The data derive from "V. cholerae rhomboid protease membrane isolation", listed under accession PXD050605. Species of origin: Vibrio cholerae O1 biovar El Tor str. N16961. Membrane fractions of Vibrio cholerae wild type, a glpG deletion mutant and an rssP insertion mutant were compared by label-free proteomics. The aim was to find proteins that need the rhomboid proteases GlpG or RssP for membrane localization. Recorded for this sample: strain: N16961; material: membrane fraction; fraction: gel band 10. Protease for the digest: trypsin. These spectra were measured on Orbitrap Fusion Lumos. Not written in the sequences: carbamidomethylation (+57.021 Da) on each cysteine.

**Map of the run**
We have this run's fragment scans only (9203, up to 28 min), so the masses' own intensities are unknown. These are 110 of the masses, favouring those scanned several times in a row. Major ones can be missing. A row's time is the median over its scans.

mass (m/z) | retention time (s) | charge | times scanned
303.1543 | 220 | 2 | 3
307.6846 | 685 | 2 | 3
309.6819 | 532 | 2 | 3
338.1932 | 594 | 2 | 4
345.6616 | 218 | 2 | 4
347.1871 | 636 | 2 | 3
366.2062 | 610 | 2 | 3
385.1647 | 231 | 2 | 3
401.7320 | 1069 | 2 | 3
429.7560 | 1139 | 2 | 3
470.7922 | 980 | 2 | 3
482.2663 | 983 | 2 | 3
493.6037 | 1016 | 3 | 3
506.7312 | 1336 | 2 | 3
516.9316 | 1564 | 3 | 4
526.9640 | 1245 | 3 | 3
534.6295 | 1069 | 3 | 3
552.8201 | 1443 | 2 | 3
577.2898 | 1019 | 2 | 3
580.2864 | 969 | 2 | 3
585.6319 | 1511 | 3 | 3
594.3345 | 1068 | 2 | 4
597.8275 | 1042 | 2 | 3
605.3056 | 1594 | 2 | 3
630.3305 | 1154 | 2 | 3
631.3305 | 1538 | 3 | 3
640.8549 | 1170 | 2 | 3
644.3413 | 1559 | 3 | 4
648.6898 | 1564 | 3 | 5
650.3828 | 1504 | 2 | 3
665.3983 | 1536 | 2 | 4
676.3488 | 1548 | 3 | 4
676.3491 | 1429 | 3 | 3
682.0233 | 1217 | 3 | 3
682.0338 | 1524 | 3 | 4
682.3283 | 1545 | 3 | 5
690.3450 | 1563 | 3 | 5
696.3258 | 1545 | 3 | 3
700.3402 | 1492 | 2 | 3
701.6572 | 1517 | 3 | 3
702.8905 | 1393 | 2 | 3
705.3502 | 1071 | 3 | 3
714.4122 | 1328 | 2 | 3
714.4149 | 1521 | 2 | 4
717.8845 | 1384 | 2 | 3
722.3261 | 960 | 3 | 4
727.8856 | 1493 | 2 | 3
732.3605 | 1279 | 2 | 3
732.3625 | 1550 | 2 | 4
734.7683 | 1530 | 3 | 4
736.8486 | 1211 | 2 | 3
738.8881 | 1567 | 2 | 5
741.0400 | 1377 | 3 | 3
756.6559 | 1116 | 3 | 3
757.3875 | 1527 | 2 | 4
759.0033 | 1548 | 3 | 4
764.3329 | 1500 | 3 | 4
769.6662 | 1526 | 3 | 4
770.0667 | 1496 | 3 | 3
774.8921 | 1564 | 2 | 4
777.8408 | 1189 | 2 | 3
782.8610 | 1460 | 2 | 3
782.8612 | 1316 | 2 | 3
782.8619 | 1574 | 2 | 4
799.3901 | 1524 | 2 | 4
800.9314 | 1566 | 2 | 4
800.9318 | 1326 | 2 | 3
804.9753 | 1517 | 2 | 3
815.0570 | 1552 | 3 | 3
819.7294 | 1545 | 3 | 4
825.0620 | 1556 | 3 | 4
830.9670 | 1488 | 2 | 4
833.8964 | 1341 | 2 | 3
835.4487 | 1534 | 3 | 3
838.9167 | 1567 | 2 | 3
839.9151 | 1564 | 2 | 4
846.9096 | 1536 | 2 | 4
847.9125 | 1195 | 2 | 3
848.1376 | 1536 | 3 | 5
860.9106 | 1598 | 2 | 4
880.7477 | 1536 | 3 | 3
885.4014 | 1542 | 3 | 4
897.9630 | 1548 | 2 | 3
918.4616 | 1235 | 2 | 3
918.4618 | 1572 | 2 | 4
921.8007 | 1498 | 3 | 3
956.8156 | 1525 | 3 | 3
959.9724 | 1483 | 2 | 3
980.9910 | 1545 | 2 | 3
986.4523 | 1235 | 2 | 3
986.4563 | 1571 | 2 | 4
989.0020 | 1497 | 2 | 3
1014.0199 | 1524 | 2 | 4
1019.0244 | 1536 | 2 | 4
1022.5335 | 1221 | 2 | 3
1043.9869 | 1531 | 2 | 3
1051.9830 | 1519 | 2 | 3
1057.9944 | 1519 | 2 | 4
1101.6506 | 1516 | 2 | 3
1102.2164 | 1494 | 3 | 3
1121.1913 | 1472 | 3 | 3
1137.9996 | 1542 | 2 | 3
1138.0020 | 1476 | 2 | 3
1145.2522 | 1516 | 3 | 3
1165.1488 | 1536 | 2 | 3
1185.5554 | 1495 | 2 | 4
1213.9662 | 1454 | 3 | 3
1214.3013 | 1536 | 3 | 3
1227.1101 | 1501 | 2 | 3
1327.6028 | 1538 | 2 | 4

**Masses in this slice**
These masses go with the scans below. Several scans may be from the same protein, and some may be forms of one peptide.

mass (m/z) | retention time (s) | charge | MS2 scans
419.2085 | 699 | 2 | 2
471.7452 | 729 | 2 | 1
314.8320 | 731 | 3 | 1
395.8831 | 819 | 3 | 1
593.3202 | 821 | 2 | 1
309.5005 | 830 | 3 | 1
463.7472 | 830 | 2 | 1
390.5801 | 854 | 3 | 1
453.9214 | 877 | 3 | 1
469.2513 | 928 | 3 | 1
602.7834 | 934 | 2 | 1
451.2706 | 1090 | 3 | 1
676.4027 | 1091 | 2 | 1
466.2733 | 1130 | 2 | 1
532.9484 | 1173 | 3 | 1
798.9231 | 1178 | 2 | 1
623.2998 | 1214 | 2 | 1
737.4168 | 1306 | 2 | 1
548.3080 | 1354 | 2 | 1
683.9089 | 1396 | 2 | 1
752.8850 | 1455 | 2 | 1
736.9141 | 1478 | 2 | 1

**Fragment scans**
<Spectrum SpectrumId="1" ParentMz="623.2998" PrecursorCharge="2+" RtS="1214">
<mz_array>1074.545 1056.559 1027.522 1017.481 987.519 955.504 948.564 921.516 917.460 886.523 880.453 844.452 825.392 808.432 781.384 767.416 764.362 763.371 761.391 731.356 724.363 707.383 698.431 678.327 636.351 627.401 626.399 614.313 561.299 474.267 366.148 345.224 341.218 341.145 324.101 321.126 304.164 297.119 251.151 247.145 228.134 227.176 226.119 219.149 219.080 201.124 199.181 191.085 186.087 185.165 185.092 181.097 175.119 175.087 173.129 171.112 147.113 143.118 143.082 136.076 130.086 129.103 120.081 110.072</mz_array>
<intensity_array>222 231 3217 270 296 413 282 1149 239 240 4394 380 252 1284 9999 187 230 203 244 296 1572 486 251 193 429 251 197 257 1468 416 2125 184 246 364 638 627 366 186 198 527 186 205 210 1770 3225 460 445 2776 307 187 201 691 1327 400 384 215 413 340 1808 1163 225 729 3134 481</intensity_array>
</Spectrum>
ID: SMFVGYSAVER
Match confidence: 99%
Fragment annotation: y7 (781.384) | y8 (880.453) | b2 (219.080) | y9 (1027.522) | immonium F (120.081) | a2 (191.085) | b3 (366.148) | internal-FV-CO (219.149) | y6 (724.363) | y5 (561.299) | y1 (175.119) | immonium Y (136.076) | internal-FV (247.145) | y4 (474.267) | y2 (304.164) | internal-AV-CO (143.118) | y7-NH3 (764.362) | internal-AV (171.112) | y7-H2O (763.371)

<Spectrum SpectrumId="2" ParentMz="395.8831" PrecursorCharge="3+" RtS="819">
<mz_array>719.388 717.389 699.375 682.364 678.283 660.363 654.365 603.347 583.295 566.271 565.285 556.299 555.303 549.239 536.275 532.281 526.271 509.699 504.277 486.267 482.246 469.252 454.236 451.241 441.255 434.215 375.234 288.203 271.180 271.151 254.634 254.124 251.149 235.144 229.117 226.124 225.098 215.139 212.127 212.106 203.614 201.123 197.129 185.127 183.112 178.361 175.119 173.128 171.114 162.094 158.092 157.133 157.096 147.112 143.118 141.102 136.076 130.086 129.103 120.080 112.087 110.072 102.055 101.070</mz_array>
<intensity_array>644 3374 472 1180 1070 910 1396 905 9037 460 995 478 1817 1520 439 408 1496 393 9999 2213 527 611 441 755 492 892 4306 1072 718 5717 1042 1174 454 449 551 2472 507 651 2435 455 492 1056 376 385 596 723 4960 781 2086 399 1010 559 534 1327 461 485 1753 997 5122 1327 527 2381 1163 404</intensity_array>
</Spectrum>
ID: RNPTGGVESLR
Match confidence: 99%
Fragment annotation: y4 (504.277) | b6 (583.295) | b2 (271.151) | internal-GV-CO (129.103) | y1 (175.119) | y3 (375.234) | y7 (717.389) | b4-H2O++ (226.124) | y4-H2O (486.267) | a6 (555.303) | b5 (526.271) | a7 (654.365) | b7 (682.364) | b2-NH3 (254.124) | immonium E (102.055) | y2 (288.203) | internal-SL (201.123) | b5-H2O++ (254.634) | y1-NH3 (158.092) | b6-H2O (565.285) | y6 (660.363) | y5 (603.347) | internal-SL-CO (173.128) | b4-H2O (451.241) | b4 (469.252) | internal-SL-H2O (183.112) | internal-VE (229.117) | internal-GV (157.096) | immonium R-NH3 (112.087) | a4 (441.255) | y7-H2O (699.375) | b6-NH3 (566.271)

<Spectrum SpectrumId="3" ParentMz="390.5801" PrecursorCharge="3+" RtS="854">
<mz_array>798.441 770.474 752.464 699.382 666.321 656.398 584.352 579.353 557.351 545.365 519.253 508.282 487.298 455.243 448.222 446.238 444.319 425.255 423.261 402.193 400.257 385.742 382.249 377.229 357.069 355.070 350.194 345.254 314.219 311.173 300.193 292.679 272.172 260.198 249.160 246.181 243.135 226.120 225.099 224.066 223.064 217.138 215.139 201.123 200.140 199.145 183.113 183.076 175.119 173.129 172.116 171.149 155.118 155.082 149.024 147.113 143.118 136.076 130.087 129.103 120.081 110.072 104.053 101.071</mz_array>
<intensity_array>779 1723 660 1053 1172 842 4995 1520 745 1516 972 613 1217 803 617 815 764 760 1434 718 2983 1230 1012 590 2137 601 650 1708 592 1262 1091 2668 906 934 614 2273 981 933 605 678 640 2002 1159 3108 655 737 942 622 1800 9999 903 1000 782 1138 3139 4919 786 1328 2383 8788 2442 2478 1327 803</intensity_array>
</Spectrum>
ID: SIKAPQTVVVK
Match confidence: 99%
Fragment annotation: y3++ (173.129) | y1-H2O (129.103) | y1 (147.113) | b2 (201.123) | b4 (400.257) | y1-NH3 (130.087) | y2 (246.181) | y7 (770.474) | y3 (345.254) | y5 (545.365) | y7++ (385.742) | internal-TVV (300.193) | b4-H2O (382.249) | b2-H2O (183.113) | y6-NH3 (656.398) | immonium Q (101.071) | y4 (444.319) | internal-KAPQ (425.255) | y7-H2O (752.464) | b5++ (249.160) | y7-NH3++ (377.229)

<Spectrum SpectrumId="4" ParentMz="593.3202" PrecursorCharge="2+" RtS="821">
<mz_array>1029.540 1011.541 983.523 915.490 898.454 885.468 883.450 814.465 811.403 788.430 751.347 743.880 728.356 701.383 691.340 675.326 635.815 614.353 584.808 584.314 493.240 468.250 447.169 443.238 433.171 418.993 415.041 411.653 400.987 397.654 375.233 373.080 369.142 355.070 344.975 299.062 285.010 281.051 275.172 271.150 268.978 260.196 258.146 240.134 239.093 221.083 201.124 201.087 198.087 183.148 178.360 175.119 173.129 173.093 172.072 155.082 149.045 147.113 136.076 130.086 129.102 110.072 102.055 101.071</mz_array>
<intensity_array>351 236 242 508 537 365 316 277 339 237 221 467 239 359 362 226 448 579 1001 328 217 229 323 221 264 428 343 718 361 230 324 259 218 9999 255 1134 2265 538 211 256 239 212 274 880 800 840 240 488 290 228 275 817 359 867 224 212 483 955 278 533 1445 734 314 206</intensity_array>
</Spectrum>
The same neutral mass as scan 2, at another charge and at about the same time. The peaks in common include that scan's b2, y1 and y3.
ID: RNPTGGVESLR
Match confidence: 90%
Fragment annotation: precursor-NH3++ (584.808) | y1 (175.119) | b9 (898.454) | y9 (915.490) | y10 (1029.540) | b8 (811.403) | precursor-H2O++ (584.314) | y3 (375.233) | immonium E (102.055) | b2 (271.150) | a10 (983.523) | b10 (1011.541)

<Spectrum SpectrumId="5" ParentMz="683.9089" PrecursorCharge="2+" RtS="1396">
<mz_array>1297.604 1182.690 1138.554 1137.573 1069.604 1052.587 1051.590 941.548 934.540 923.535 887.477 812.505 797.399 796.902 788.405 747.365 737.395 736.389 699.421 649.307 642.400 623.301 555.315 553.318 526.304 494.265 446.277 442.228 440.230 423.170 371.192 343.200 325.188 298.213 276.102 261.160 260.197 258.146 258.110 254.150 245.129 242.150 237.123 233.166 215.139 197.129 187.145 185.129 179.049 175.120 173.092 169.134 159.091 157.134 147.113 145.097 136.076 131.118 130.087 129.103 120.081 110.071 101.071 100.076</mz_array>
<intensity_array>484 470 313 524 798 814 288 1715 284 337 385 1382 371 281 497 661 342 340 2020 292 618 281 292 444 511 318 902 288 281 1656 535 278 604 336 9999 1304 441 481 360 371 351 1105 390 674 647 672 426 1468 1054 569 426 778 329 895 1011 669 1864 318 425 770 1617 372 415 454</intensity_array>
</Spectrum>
ID: LALQELGPVWIK
Match confidence: 99%
Fragment annotation: y6 (699.421) | y8 (941.548) | b2 (185.129) | y7 (812.505) | y1 (147.113) | y3 (446.277) | a2 (157.134) | y9-NH3 (1052.587) | y9 (1069.604) | y1-H2O (129.103) | y5 (642.400) | internal-LQE (371.192) | y9-H2O++ (526.304) | y10 (1182.690) | y2 (260.197) | y1-NH3 (130.087) | immonium Q (101.071) | internal-GPV (254.150) | y8-H2O (923.535) | b3 (298.213) | immonium W (159.091) | b5 (555.315) | y9-H2O (1051.590) | internal-ALQE (442.228) | internal-GPVW (440.230)

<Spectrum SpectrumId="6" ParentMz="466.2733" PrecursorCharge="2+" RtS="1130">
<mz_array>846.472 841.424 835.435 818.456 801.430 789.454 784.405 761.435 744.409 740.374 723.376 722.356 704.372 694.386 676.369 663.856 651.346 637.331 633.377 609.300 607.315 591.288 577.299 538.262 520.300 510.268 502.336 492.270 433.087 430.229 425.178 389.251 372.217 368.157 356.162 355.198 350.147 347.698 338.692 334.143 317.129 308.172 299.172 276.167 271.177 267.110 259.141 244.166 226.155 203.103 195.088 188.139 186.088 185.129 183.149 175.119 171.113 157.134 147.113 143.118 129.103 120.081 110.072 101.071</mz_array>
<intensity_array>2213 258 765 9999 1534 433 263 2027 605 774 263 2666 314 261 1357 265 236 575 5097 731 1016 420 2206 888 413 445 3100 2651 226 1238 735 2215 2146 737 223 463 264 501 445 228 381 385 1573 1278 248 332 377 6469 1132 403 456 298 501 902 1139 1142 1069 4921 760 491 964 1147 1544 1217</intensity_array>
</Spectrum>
ID: IGQMLLTR
Match confidence: 99%
Fragment annotation: y7 (818.456) | y5 (633.377) | y4 (502.336) | y3 (389.251) | y6-H2O++ (372.217) | y6 (761.435) | b3 (299.172) | y7-NH3 (801.430) | y2 (276.167) | immonium Q (101.071) | y1 (175.119) | b2 (171.113) | y6-NH3 (744.409) | internal-GQ (186.088) | a2 (143.118) | internal-GQM (317.129) | y2-NH3 (259.141) | a3 (271.177)
Probable second peptide in the scan: ALTEHGIVFGEPK (3+, m/z 466.59): y1 (147.113) | b2 (185.129) | y2 (244.166) | y4 (430.229) | y5 (577.299) | b6 (609.300) | y6 (676.369) | y7 (789.454) | y8 (846.472)

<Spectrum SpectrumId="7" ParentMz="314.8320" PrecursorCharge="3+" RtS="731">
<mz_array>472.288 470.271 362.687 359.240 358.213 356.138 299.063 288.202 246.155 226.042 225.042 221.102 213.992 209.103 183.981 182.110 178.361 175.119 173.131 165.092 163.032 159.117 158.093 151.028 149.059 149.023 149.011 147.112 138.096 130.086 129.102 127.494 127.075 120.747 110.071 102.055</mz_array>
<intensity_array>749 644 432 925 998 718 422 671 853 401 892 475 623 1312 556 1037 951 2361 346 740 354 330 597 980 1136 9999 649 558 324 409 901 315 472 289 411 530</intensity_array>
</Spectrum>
ID: AHM[Oxidation]VELAR
Match confidence: 99%
Fragment annotation: y1 (175.119) | b2 (209.103) | y3 (359.240) | y2 (246.155) | b3 (356.138) | y4-H2O (470.271) | y1-NH3 (158.093) | immonium E (102.055) | immonium H (110.071)

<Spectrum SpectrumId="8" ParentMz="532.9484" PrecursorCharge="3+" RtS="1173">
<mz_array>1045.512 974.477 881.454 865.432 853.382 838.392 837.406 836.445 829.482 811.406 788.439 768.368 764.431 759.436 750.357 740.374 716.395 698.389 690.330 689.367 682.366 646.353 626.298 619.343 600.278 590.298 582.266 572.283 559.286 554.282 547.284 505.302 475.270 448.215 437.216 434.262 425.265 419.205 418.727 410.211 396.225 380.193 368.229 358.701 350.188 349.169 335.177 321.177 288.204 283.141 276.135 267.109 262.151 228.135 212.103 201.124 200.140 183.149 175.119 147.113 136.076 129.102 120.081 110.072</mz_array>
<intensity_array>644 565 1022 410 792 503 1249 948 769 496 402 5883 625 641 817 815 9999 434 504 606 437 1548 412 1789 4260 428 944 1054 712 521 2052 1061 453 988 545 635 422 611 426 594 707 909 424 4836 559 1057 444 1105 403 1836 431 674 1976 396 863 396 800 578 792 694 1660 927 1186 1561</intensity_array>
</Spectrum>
ID: EHLGYPALPNAISSK
Match confidence: 99%
Fragment annotation: y7 (716.395) | b7 (768.368) | y7++ (358.701) | b5 (600.278) | internal-PNA (283.141) | y6 (619.343) | immonium Y (136.076) | immonium H (110.072) | y3 (321.177) | y5 (505.302) | b6++ (349.169) | a5 (572.283) | b8 (881.454) | b5-H2O (582.266) | y1-H2O (129.102) | b3 (380.193) | internal-PN (212.103) | b7-H2O (750.357) | a7 (740.374) | y8 (829.482) | internal-ALPN (396.225) | y1 (147.113) | b2 (267.109) | y4 (434.262) | b4-H2O (419.205) | y7-NH3++ (350.188) | b4 (437.216) | y7-H2O (698.389) | internal-IS (201.124)
Probable second peptide in the scan: IGFHNTYHLAYEQEHLR (4+, m/z 532.76): y1 (175.119) | y2 (288.204) | y3 (425.265) | y5 (682.366) | y6 (811.406) | y7 (974.477) | y8 (1045.512)

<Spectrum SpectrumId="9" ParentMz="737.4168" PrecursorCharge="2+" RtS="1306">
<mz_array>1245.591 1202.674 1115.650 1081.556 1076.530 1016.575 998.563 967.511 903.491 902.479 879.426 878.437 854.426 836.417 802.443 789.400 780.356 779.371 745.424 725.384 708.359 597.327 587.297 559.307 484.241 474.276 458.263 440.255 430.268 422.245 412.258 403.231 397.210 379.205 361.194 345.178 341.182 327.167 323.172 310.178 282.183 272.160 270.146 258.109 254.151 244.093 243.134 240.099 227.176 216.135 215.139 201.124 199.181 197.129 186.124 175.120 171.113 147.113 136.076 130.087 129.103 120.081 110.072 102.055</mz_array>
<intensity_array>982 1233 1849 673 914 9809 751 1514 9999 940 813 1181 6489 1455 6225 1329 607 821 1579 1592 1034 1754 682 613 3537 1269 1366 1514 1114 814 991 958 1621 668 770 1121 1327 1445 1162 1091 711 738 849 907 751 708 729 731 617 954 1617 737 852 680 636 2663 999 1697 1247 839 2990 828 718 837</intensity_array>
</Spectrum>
ID: LGTSVLTGGTLALDR
Match confidence: 99%
Fragment annotation: y9 (903.491) | y10 (1016.575) | y8 (802.443) | y1 (175.120) | y11 (1115.650) | internal-LT (215.139) | y7 (745.424) | b5-H2O (440.255) | b5 (458.263) | b4-H2O (341.182) | y12 (1202.674) | internal-GTSV (345.178) | a5 (430.268) | b2 (171.113) | y3 (403.231) | y10-H2O (998.563) | b3-H2O (254.151) | b3 (272.160) | internal-LT-H2O (197.129)

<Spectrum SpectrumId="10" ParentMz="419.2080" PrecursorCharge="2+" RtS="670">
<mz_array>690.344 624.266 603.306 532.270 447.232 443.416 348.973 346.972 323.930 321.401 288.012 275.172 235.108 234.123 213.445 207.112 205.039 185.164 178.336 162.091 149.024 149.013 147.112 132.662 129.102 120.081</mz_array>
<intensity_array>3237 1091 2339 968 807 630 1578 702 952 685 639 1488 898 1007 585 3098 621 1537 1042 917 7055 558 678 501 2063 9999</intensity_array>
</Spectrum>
ID: FSAQEQK
Match confidence: 99%
Fragment annotation: immonium F (120.081) | y6 (690.344) | a2 (207.112) | y5 (603.306) | y1-H2O (129.102) | y2 (275.172) | y4 (532.270) | b2 (235.108) | y1 (147.112)

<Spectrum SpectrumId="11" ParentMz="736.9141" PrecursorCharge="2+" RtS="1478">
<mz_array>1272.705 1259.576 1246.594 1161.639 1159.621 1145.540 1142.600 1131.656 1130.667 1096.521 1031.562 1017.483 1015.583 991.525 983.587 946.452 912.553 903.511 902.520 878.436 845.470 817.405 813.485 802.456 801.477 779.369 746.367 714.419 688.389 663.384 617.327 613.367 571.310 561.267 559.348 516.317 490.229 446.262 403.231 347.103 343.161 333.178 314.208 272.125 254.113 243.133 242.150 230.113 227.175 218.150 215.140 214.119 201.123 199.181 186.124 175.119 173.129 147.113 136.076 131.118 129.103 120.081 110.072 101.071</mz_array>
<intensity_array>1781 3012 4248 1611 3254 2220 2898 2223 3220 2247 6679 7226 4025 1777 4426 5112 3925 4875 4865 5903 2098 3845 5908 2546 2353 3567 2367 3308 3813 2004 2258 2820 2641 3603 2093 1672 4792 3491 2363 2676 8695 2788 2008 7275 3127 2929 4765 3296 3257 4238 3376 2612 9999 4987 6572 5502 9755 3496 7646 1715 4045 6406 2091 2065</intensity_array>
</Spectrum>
ID: SLLQETIEILDAK
Match confidence: 99%
Fragment annotation: b2 (201.123) | a2 (173.129) | y9 (1031.562) | y8 (902.520) | y2 (218.150) | y1-H2O (129.103) | y6 (688.389) | y1 (147.113) | y4 (446.262) | y10 (1159.621) | y10-NH3 (1142.600) | y3 (333.178) | b5 (571.310) | y7 (801.477) | y5 (559.348) | immonium Q (101.071) | b3 (314.208) | y11 (1272.705)
Probable second peptide in the scan: ILTQAEAEIEAER (2+, m/z 736.88): y1 (175.119) | b2 (227.175) | y5 (617.327) | y6 (746.367) | y7 (817.405) | y8 (946.452) | y9 (1017.483) | y10 (1145.540) | y11 (1246.594)

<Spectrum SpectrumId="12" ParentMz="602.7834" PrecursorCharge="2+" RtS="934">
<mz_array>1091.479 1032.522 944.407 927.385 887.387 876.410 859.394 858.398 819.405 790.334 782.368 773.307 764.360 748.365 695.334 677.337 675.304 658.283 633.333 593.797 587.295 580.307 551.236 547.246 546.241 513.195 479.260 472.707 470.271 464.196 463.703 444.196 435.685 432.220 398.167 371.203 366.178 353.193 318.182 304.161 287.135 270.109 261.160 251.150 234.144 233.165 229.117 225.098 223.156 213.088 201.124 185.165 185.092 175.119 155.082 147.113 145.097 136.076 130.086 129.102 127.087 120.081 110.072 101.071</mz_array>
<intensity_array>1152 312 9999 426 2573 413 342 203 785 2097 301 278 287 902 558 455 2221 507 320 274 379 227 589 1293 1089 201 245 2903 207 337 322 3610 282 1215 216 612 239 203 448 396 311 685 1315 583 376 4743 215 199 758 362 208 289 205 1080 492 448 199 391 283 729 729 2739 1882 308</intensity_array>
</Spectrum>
ID: LFGPDQDQER
Match confidence: 99%
Fragment annotation: y8 (944.407) | a2 (233.165) | y7++ (444.196) | y8++ (472.707) | immonium F (120.081) | y7 (887.387) | y5 (675.304) | y6 (790.334) | b2 (261.160) | y4 (547.246) | y3 (432.220) | y9 (1091.479) | y9++ (546.241) | y1 (175.119) | internal-GP-CO (127.087) | internal-GPD (270.109) | y5-NH3 (658.283) | internal-GP (155.082) | b3 (318.182) | y8-NH3 (927.385) | y2 (304.161) | internal-PD (213.088) | y8-NH3++ (464.196) | y8-H2O++ (463.703) | y2-NH3 (287.135) | immonium Q (101.071) | y7-NH3++ (435.685) | y6-NH3 (773.307) | internal-GPDQ (398.167) | internal-PD-CO (185.092)

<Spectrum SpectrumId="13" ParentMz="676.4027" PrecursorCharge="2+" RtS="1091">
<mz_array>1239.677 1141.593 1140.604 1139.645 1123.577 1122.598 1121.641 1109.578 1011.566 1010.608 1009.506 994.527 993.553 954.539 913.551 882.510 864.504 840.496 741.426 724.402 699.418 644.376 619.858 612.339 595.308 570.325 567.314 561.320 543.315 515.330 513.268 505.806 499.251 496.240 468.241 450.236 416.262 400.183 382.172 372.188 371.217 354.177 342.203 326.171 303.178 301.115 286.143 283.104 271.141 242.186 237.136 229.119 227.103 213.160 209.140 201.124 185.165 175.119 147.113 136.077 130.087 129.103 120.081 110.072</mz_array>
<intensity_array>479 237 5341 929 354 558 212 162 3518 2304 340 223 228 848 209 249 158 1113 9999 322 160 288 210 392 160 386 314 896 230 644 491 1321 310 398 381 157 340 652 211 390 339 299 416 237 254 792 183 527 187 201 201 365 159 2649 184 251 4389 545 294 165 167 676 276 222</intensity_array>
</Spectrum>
ID: LVEPTLRPLGEK
Match confidence: 99%
Fragment annotation: a2 (185.165) | b2 (213.160) | y9 (1010.608) | y9++ (505.806) | y10 (1139.645) | y10-H2O++ (561.320) | y1-H2O (129.103) | b3 (342.203) | y10++ (570.325) | y1 (147.113) | internal-VEP (326.171) | y5 (543.315) | y10-H2O (1121.641) | y11++ (619.858) | y8 (913.551) | y1-NH3 (130.087) | y6 (699.418)
Probable second peptide in the scan: IVEGNVPEVIQR (2+, m/z 676.88): y1 (175.119) | y2 (303.178) | y3 (416.262) | b5 (513.268) | y4 (515.330) | b6 (612.339) | y5 (644.376) | y6 (741.426) | y7 (840.496) | y8 (954.539) | y9 (1011.566) | y10 (1140.604) | y11 (1239.677)

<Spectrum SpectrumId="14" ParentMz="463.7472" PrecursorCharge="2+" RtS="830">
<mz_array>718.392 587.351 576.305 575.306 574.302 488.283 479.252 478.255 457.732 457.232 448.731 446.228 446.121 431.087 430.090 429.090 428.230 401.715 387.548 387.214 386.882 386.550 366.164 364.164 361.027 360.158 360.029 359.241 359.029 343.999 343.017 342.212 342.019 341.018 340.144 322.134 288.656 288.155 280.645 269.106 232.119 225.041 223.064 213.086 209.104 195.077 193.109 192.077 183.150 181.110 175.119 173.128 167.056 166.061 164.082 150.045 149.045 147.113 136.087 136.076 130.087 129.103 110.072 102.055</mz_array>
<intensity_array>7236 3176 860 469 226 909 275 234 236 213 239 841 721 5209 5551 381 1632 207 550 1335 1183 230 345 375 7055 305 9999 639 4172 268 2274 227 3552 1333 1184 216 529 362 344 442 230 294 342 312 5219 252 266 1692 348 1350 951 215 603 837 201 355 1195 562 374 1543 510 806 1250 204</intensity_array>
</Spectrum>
Compared with scan 7, this peptide measures about 15.99 Da lighter. Shared peaks include that scan's b2, y1 and y3. Shifted by that mass: scan 7's b3 to 340.144.
ID: AHMVELAR
Match confidence: 99%
Fragment annotation: y6 (718.392) | b2 (209.104) | y5 (587.351) | y7++ (428.230) | a2 (181.110) | immonium H (110.072) | b3 (340.144) | y1 (175.119) | y4 (488.283) | y3 (359.241) | internal-MVE (360.158) | y3-NH3 (342.212) | b3-H2O (322.134) | immonium E (102.055)

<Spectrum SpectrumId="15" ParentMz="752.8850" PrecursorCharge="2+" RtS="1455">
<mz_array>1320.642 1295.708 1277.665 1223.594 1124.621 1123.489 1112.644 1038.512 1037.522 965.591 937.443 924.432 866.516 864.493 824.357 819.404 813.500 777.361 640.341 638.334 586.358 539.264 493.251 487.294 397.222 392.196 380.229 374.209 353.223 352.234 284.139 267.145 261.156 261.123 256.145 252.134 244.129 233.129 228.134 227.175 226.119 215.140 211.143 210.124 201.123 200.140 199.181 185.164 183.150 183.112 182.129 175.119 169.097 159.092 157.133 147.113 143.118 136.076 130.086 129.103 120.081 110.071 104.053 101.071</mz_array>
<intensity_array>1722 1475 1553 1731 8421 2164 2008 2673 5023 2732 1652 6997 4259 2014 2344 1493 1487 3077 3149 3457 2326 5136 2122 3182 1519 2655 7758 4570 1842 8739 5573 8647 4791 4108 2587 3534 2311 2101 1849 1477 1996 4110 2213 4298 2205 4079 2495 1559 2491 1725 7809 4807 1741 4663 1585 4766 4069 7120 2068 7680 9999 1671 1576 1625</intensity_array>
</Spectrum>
ID: AIPWIFSWSQNR
Match confidence: 99%
Fragment annotation: immonium F (120.081) | y7 (924.432) | y8 (1037.522) | y1 (175.119) | immonium W (159.092) | y6 (777.361) | y9 (1223.594) | y10 (1320.642) | immonium Q (101.071) | a2 (157.133)

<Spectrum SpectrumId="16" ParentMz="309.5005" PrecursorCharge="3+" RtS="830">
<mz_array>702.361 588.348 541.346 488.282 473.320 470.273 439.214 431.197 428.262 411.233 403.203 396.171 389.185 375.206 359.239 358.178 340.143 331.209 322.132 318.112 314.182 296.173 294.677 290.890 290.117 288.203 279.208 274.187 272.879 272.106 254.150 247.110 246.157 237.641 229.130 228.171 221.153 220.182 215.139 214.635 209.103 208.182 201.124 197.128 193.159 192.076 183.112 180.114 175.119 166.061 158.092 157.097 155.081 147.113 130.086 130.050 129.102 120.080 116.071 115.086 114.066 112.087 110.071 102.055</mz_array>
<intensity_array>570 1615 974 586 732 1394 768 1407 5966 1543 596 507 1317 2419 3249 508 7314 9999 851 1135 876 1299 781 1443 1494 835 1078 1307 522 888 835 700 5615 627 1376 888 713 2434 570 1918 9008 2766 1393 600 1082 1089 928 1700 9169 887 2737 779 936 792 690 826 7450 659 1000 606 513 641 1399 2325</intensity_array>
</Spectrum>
The same neutral mass as scan 14, at another charge and at about the same time. Shared peaks include that scan's b2, b3, y1, y3 and y4.
ID: AHMVELAR
Match confidence: 99%
Fragment annotation: y1 (175.119) | b2 (209.103) | b3 (340.143) | y2 (246.157) | y3 (359.239) | y1-NH3 (158.092) | immonium E (102.055) | immonium H (110.071) | y4-H2O (470.273) | y2-NH3 (229.130) | b3-H2O (322.132) | b4 (439.214) | immonium R-NH3 (112.087) | y4 (488.282)

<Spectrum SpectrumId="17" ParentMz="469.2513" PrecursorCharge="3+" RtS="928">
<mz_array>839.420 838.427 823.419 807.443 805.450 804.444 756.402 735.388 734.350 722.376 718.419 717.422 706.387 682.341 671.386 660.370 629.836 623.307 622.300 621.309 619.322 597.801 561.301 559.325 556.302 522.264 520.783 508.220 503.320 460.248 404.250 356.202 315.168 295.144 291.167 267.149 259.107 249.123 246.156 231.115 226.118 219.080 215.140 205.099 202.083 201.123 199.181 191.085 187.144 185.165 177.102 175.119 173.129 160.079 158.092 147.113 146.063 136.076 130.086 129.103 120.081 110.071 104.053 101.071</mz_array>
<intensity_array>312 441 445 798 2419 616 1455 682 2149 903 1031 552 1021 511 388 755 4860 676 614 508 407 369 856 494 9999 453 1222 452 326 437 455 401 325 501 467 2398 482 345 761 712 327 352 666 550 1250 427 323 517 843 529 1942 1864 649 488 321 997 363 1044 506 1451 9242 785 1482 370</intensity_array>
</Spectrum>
ID: FFAQRPQVQER
Match confidence: 99%
Fragment annotation: y9++ (556.302) | immonium F (120.081) | y10++ (629.836) | a2 (267.149) | y1 (175.119) | y6 (756.402) | y8++ (520.783) | b2 (295.144) | internal-AQR (356.202) | immonium Q (101.071) | internal-PQ (226.118) | y1-NH3 (158.092)

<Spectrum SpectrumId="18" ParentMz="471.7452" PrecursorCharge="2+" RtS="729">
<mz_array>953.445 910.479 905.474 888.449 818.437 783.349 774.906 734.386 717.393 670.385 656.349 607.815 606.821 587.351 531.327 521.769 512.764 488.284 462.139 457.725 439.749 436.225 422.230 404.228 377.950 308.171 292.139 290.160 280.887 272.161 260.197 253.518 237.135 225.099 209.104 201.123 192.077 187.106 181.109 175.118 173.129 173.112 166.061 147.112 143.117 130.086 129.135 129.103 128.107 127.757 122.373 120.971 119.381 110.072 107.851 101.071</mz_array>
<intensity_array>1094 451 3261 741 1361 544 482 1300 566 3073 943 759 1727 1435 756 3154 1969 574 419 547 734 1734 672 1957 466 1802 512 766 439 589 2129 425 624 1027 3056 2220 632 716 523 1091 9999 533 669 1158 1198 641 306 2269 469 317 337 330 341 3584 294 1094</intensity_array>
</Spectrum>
Against scan 14, the neutral mass is about 16.00 Da heavier. The peaks in common include scan 14's b2, y1, y4 and y5. Shifted by that mass, divided by the ion's charge: that scan's y6 to 734.386, y7++ to 436.225.
ID: AHM[Oxidation]VELAR
Match confidence: 99%
Fragment annotation: immonium H (110.072) | y6-CH4SO (670.385) | b2 (209.104) | y7-CH4SO++ (404.228) | y7++ (436.225) | y5 (587.351) | y6 (734.386) | y1 (175.118) | precursor-CH4SO++ (439.749) | y4 (488.284) | a2 (181.109) | b3-CH4SO (292.139)
Probable second peptide in the scan: TVAVHSTADRDLK (3+, m/z 471.59): y1 (147.112) | b2 (201.123) | y2 (260.197) | b3 (272.161) | y4 (531.327) | y6 (717.393) | y7 (818.437) | y8 (905.474)

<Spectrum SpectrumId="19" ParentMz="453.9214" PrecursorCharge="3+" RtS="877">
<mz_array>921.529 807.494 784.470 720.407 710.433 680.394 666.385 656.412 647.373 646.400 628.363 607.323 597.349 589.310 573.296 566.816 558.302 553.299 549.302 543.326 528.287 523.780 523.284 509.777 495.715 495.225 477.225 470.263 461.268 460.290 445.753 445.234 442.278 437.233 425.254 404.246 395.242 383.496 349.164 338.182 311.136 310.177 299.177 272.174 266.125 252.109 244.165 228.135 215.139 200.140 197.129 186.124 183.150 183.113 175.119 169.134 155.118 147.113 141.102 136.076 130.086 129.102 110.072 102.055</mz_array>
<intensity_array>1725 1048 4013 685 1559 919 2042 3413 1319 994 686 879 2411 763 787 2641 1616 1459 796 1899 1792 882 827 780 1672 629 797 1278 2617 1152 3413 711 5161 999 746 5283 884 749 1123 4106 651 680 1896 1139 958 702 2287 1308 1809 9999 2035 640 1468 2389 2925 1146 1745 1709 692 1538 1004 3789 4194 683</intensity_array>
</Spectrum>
ID: NLPNHQLTPVAR
Match confidence: 99%
Fragment annotation: a2 (200.140) | y4 (442.278) | immonium H (110.072) | y7 (784.470) | y6 (656.412) | y1 (175.119) | y10++ (566.816) | y8++ (461.268) | y5 (543.326) | y8 (921.529) | y10-NH3++ (558.302) | b2 (228.135) | internal-PNH (349.164) | internal-PNHQ (477.225) | y9-NH3++ (509.777) | y4-NH3 (425.254)
Probable second peptide in the scan: WLHPEPK (2+, m/z 453.75): y1 (147.113) | y2 (244.165) | b3 (437.233) | y4 (470.263) | y5 (607.323) | y6 (720.407)

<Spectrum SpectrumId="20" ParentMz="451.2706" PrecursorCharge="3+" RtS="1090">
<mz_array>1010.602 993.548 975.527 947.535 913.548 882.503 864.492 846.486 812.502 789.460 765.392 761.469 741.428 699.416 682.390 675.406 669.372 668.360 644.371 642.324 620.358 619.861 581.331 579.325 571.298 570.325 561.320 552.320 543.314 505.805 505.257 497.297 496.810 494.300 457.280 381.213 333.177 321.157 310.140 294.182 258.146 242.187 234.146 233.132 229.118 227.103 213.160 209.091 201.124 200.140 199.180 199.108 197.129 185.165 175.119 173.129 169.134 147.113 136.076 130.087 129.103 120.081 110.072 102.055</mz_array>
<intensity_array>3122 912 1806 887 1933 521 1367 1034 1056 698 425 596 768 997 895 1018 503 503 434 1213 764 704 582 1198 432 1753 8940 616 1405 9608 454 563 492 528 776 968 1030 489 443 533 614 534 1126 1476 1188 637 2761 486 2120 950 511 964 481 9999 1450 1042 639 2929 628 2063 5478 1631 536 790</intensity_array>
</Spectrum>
Same neutral mass as scan 13, at another charge and at about the same time. Recurring here: that scan's y1, y5, y6, y8, y9, y9++, y10++ and y11++.
ID: LVEPTLRPLGEK
Match confidence: 99%
Fragment annotation: a2 (185.165) | y9++ (505.805) | y10-H2O++ (561.320) | y1-H2O (129.103) | y9 (1010.602) | y1 (147.113) | b2 (213.160) | internal-VE-CO (201.124) | y1-NH3 (130.087) | y8 (913.548) | y10++ (570.325) | y5 (543.314) | internal-VE (229.118) | y7 (812.502) | y3 (333.177) | y6 (699.416) | internal-PT (199.108) | y6-NH3 (682.390) | immonium E (102.055) | y8++ (457.280) | y11++ isotope (620.358) | y11++ (619.861) | internal-EP (227.103) | y2-H2O (258.146) | internal-EP-H2O (209.091)
Probable second peptide in the scan: LKVPENSSLFSK (3+, m/z 450.25): y2 (234.146) | b2 (242.187) | y3 (381.213) | y4 (494.300) | y5 (581.331) | y6 (668.360)

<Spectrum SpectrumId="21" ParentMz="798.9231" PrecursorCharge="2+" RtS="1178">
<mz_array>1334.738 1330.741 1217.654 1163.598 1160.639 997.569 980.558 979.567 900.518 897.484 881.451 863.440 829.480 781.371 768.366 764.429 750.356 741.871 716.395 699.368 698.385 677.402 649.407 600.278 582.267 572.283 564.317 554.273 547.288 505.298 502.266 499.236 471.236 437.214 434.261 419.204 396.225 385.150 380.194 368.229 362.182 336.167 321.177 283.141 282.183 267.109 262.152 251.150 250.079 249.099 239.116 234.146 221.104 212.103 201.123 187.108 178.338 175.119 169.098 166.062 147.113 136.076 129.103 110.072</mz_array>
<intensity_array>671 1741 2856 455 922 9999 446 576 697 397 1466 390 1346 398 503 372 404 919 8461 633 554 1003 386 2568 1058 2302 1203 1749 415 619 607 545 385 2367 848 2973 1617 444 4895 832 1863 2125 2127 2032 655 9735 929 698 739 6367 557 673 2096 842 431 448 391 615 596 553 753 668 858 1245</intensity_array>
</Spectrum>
The same neutral mass as scan 8, in a different charge state and at about the same time. Shared peaks include scan 8's b7, b8, y1, y3, y4, y5, y7 and y8.
ID: EHLGYPALPNAISSK
Match confidence: 99%
Fragment annotation: y10 (997.569) | b2 (267.109) | y7 (716.395) | b2-H2O (249.099) | b3 (380.194) | b4-H2O (419.204) | y12 (1217.654) | b5 (600.278) | b4 (437.214) | a5 (572.283) | y3 (321.177) | internal-PNA (283.141) | b3-H2O (362.182) | y13 (1330.741) | internal-ALPN (396.225) | b8 (881.451) | y8 (829.480) | immonium H (110.072) | internal-PALPNA (564.317) | b5-H2O (582.267) | y11 (1160.639) | y1-H2O (129.103) | y4 (434.261) | internal-PN (212.103) | y1 (147.113) | internal-HL (251.150) | y9 (900.518) | y2 (234.146) | immonium Y (136.076) | internal-PAL (282.183) | y7-NH3 (699.368) | y5 (505.298) | internal-PA (169.098) | y10-H2O (979.567) | a2 (239.116) | y7-H2O (698.385) | b7 (768.366) | internal-IS (201.123) | b7-H2O (750.356) | b8-H2O (863.440) | internal-HLGY (471.236)

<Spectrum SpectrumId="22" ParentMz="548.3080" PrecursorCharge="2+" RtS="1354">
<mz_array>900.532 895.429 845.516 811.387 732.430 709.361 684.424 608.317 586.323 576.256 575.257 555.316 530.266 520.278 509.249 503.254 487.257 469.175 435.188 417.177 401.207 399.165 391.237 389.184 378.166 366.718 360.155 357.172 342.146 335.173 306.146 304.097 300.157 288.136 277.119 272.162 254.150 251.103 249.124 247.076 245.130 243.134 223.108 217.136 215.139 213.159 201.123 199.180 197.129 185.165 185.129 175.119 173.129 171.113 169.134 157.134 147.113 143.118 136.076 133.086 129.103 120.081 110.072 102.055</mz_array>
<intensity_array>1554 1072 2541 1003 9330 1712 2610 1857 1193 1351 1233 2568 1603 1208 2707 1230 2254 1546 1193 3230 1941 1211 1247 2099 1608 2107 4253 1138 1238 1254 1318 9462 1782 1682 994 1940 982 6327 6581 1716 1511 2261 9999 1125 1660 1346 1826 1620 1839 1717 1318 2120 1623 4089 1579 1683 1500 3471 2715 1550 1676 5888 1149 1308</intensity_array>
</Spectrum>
ID: SYLPFIEVK
Match confidence: 99%
Fragment annotation: a2 (223.108) | y6 (732.430) | b2 (251.103) | immonium F (120.081) | immonium Y (136.076) | y7 (845.516) | internal-PFIE (487.257) | y6++ (366.718) | y1-H2O (129.103) | y1 (147.113) | immonium E (102.055) | internal-PFIEV (586.323)

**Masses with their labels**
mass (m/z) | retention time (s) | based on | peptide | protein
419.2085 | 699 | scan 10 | FSAQEQK | CinA-like protein (Q9KSK4)
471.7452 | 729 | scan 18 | AHM[Oxidation]VELAR | proB
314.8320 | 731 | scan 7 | AHM[Oxidation]VELAR | proB
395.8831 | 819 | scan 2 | RNPTGGVESLR | ppc
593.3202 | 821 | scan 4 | RNPTGGVESLR | ppc
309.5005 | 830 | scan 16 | AHMVELAR | proB
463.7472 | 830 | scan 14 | AHMVELAR | proB
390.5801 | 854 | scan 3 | SIKAPQTVVVK | proB
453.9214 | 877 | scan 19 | NLPNHQLTPVAR | ppc
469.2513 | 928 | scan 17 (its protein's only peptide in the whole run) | FFAQRPQVQER | folE (rests on one peptide)
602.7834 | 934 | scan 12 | LFGPDQDQER | CinA-like protein (Q9KSK4)
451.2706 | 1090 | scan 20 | LVEPTLRPLGEK | ppc
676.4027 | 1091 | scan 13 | LVEPTLRPLGEK | ppc
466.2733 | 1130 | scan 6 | IGQMLLTR | proB
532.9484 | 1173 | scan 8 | EHLGYPALPNAISSK | proB
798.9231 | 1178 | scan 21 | EHLGYPALPNAISSK | proB
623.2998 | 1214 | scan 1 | SMFVGYSAVER | CinA-like protein (Q9KSK4)
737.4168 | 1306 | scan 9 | LGTSVLTGGTLALDR | proB
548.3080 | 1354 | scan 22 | SYLPFIEVK | CinA-like protein (Q9KSK4)
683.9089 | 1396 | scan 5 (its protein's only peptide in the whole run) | LALQELGPVWIK | ubiB (rests on one peptide)
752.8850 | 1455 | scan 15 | AIPWIFSWSQNR | ppc
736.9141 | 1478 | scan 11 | SLLQETIEILDAK | ppc

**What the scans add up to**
- Scans 1, 10, 12 and 22: 4 peptides of CinA-like protein (VC_1252, Q9KSK4). These scans cover residues 216-234, 368-374 and 393-403 of its 415 residues.
- Scans 2, 4, 11, 13, 15, 19 and 20: 5 peptides of Phosphoenolpyruvate carboxylase (ppc, Q9KNT4). These scans cover residues 62-73, 319-331, 700-722 and 783-794 of its 876 residues.
- Scans 3, 6, 7, 8, 9, 14, 16, 18 and 21: 5 peptides of Glutamate 5-kinase (proB, Q9KPT8). These scans cover residues 7-40, 65-79 and 105-112 of its 377 residues.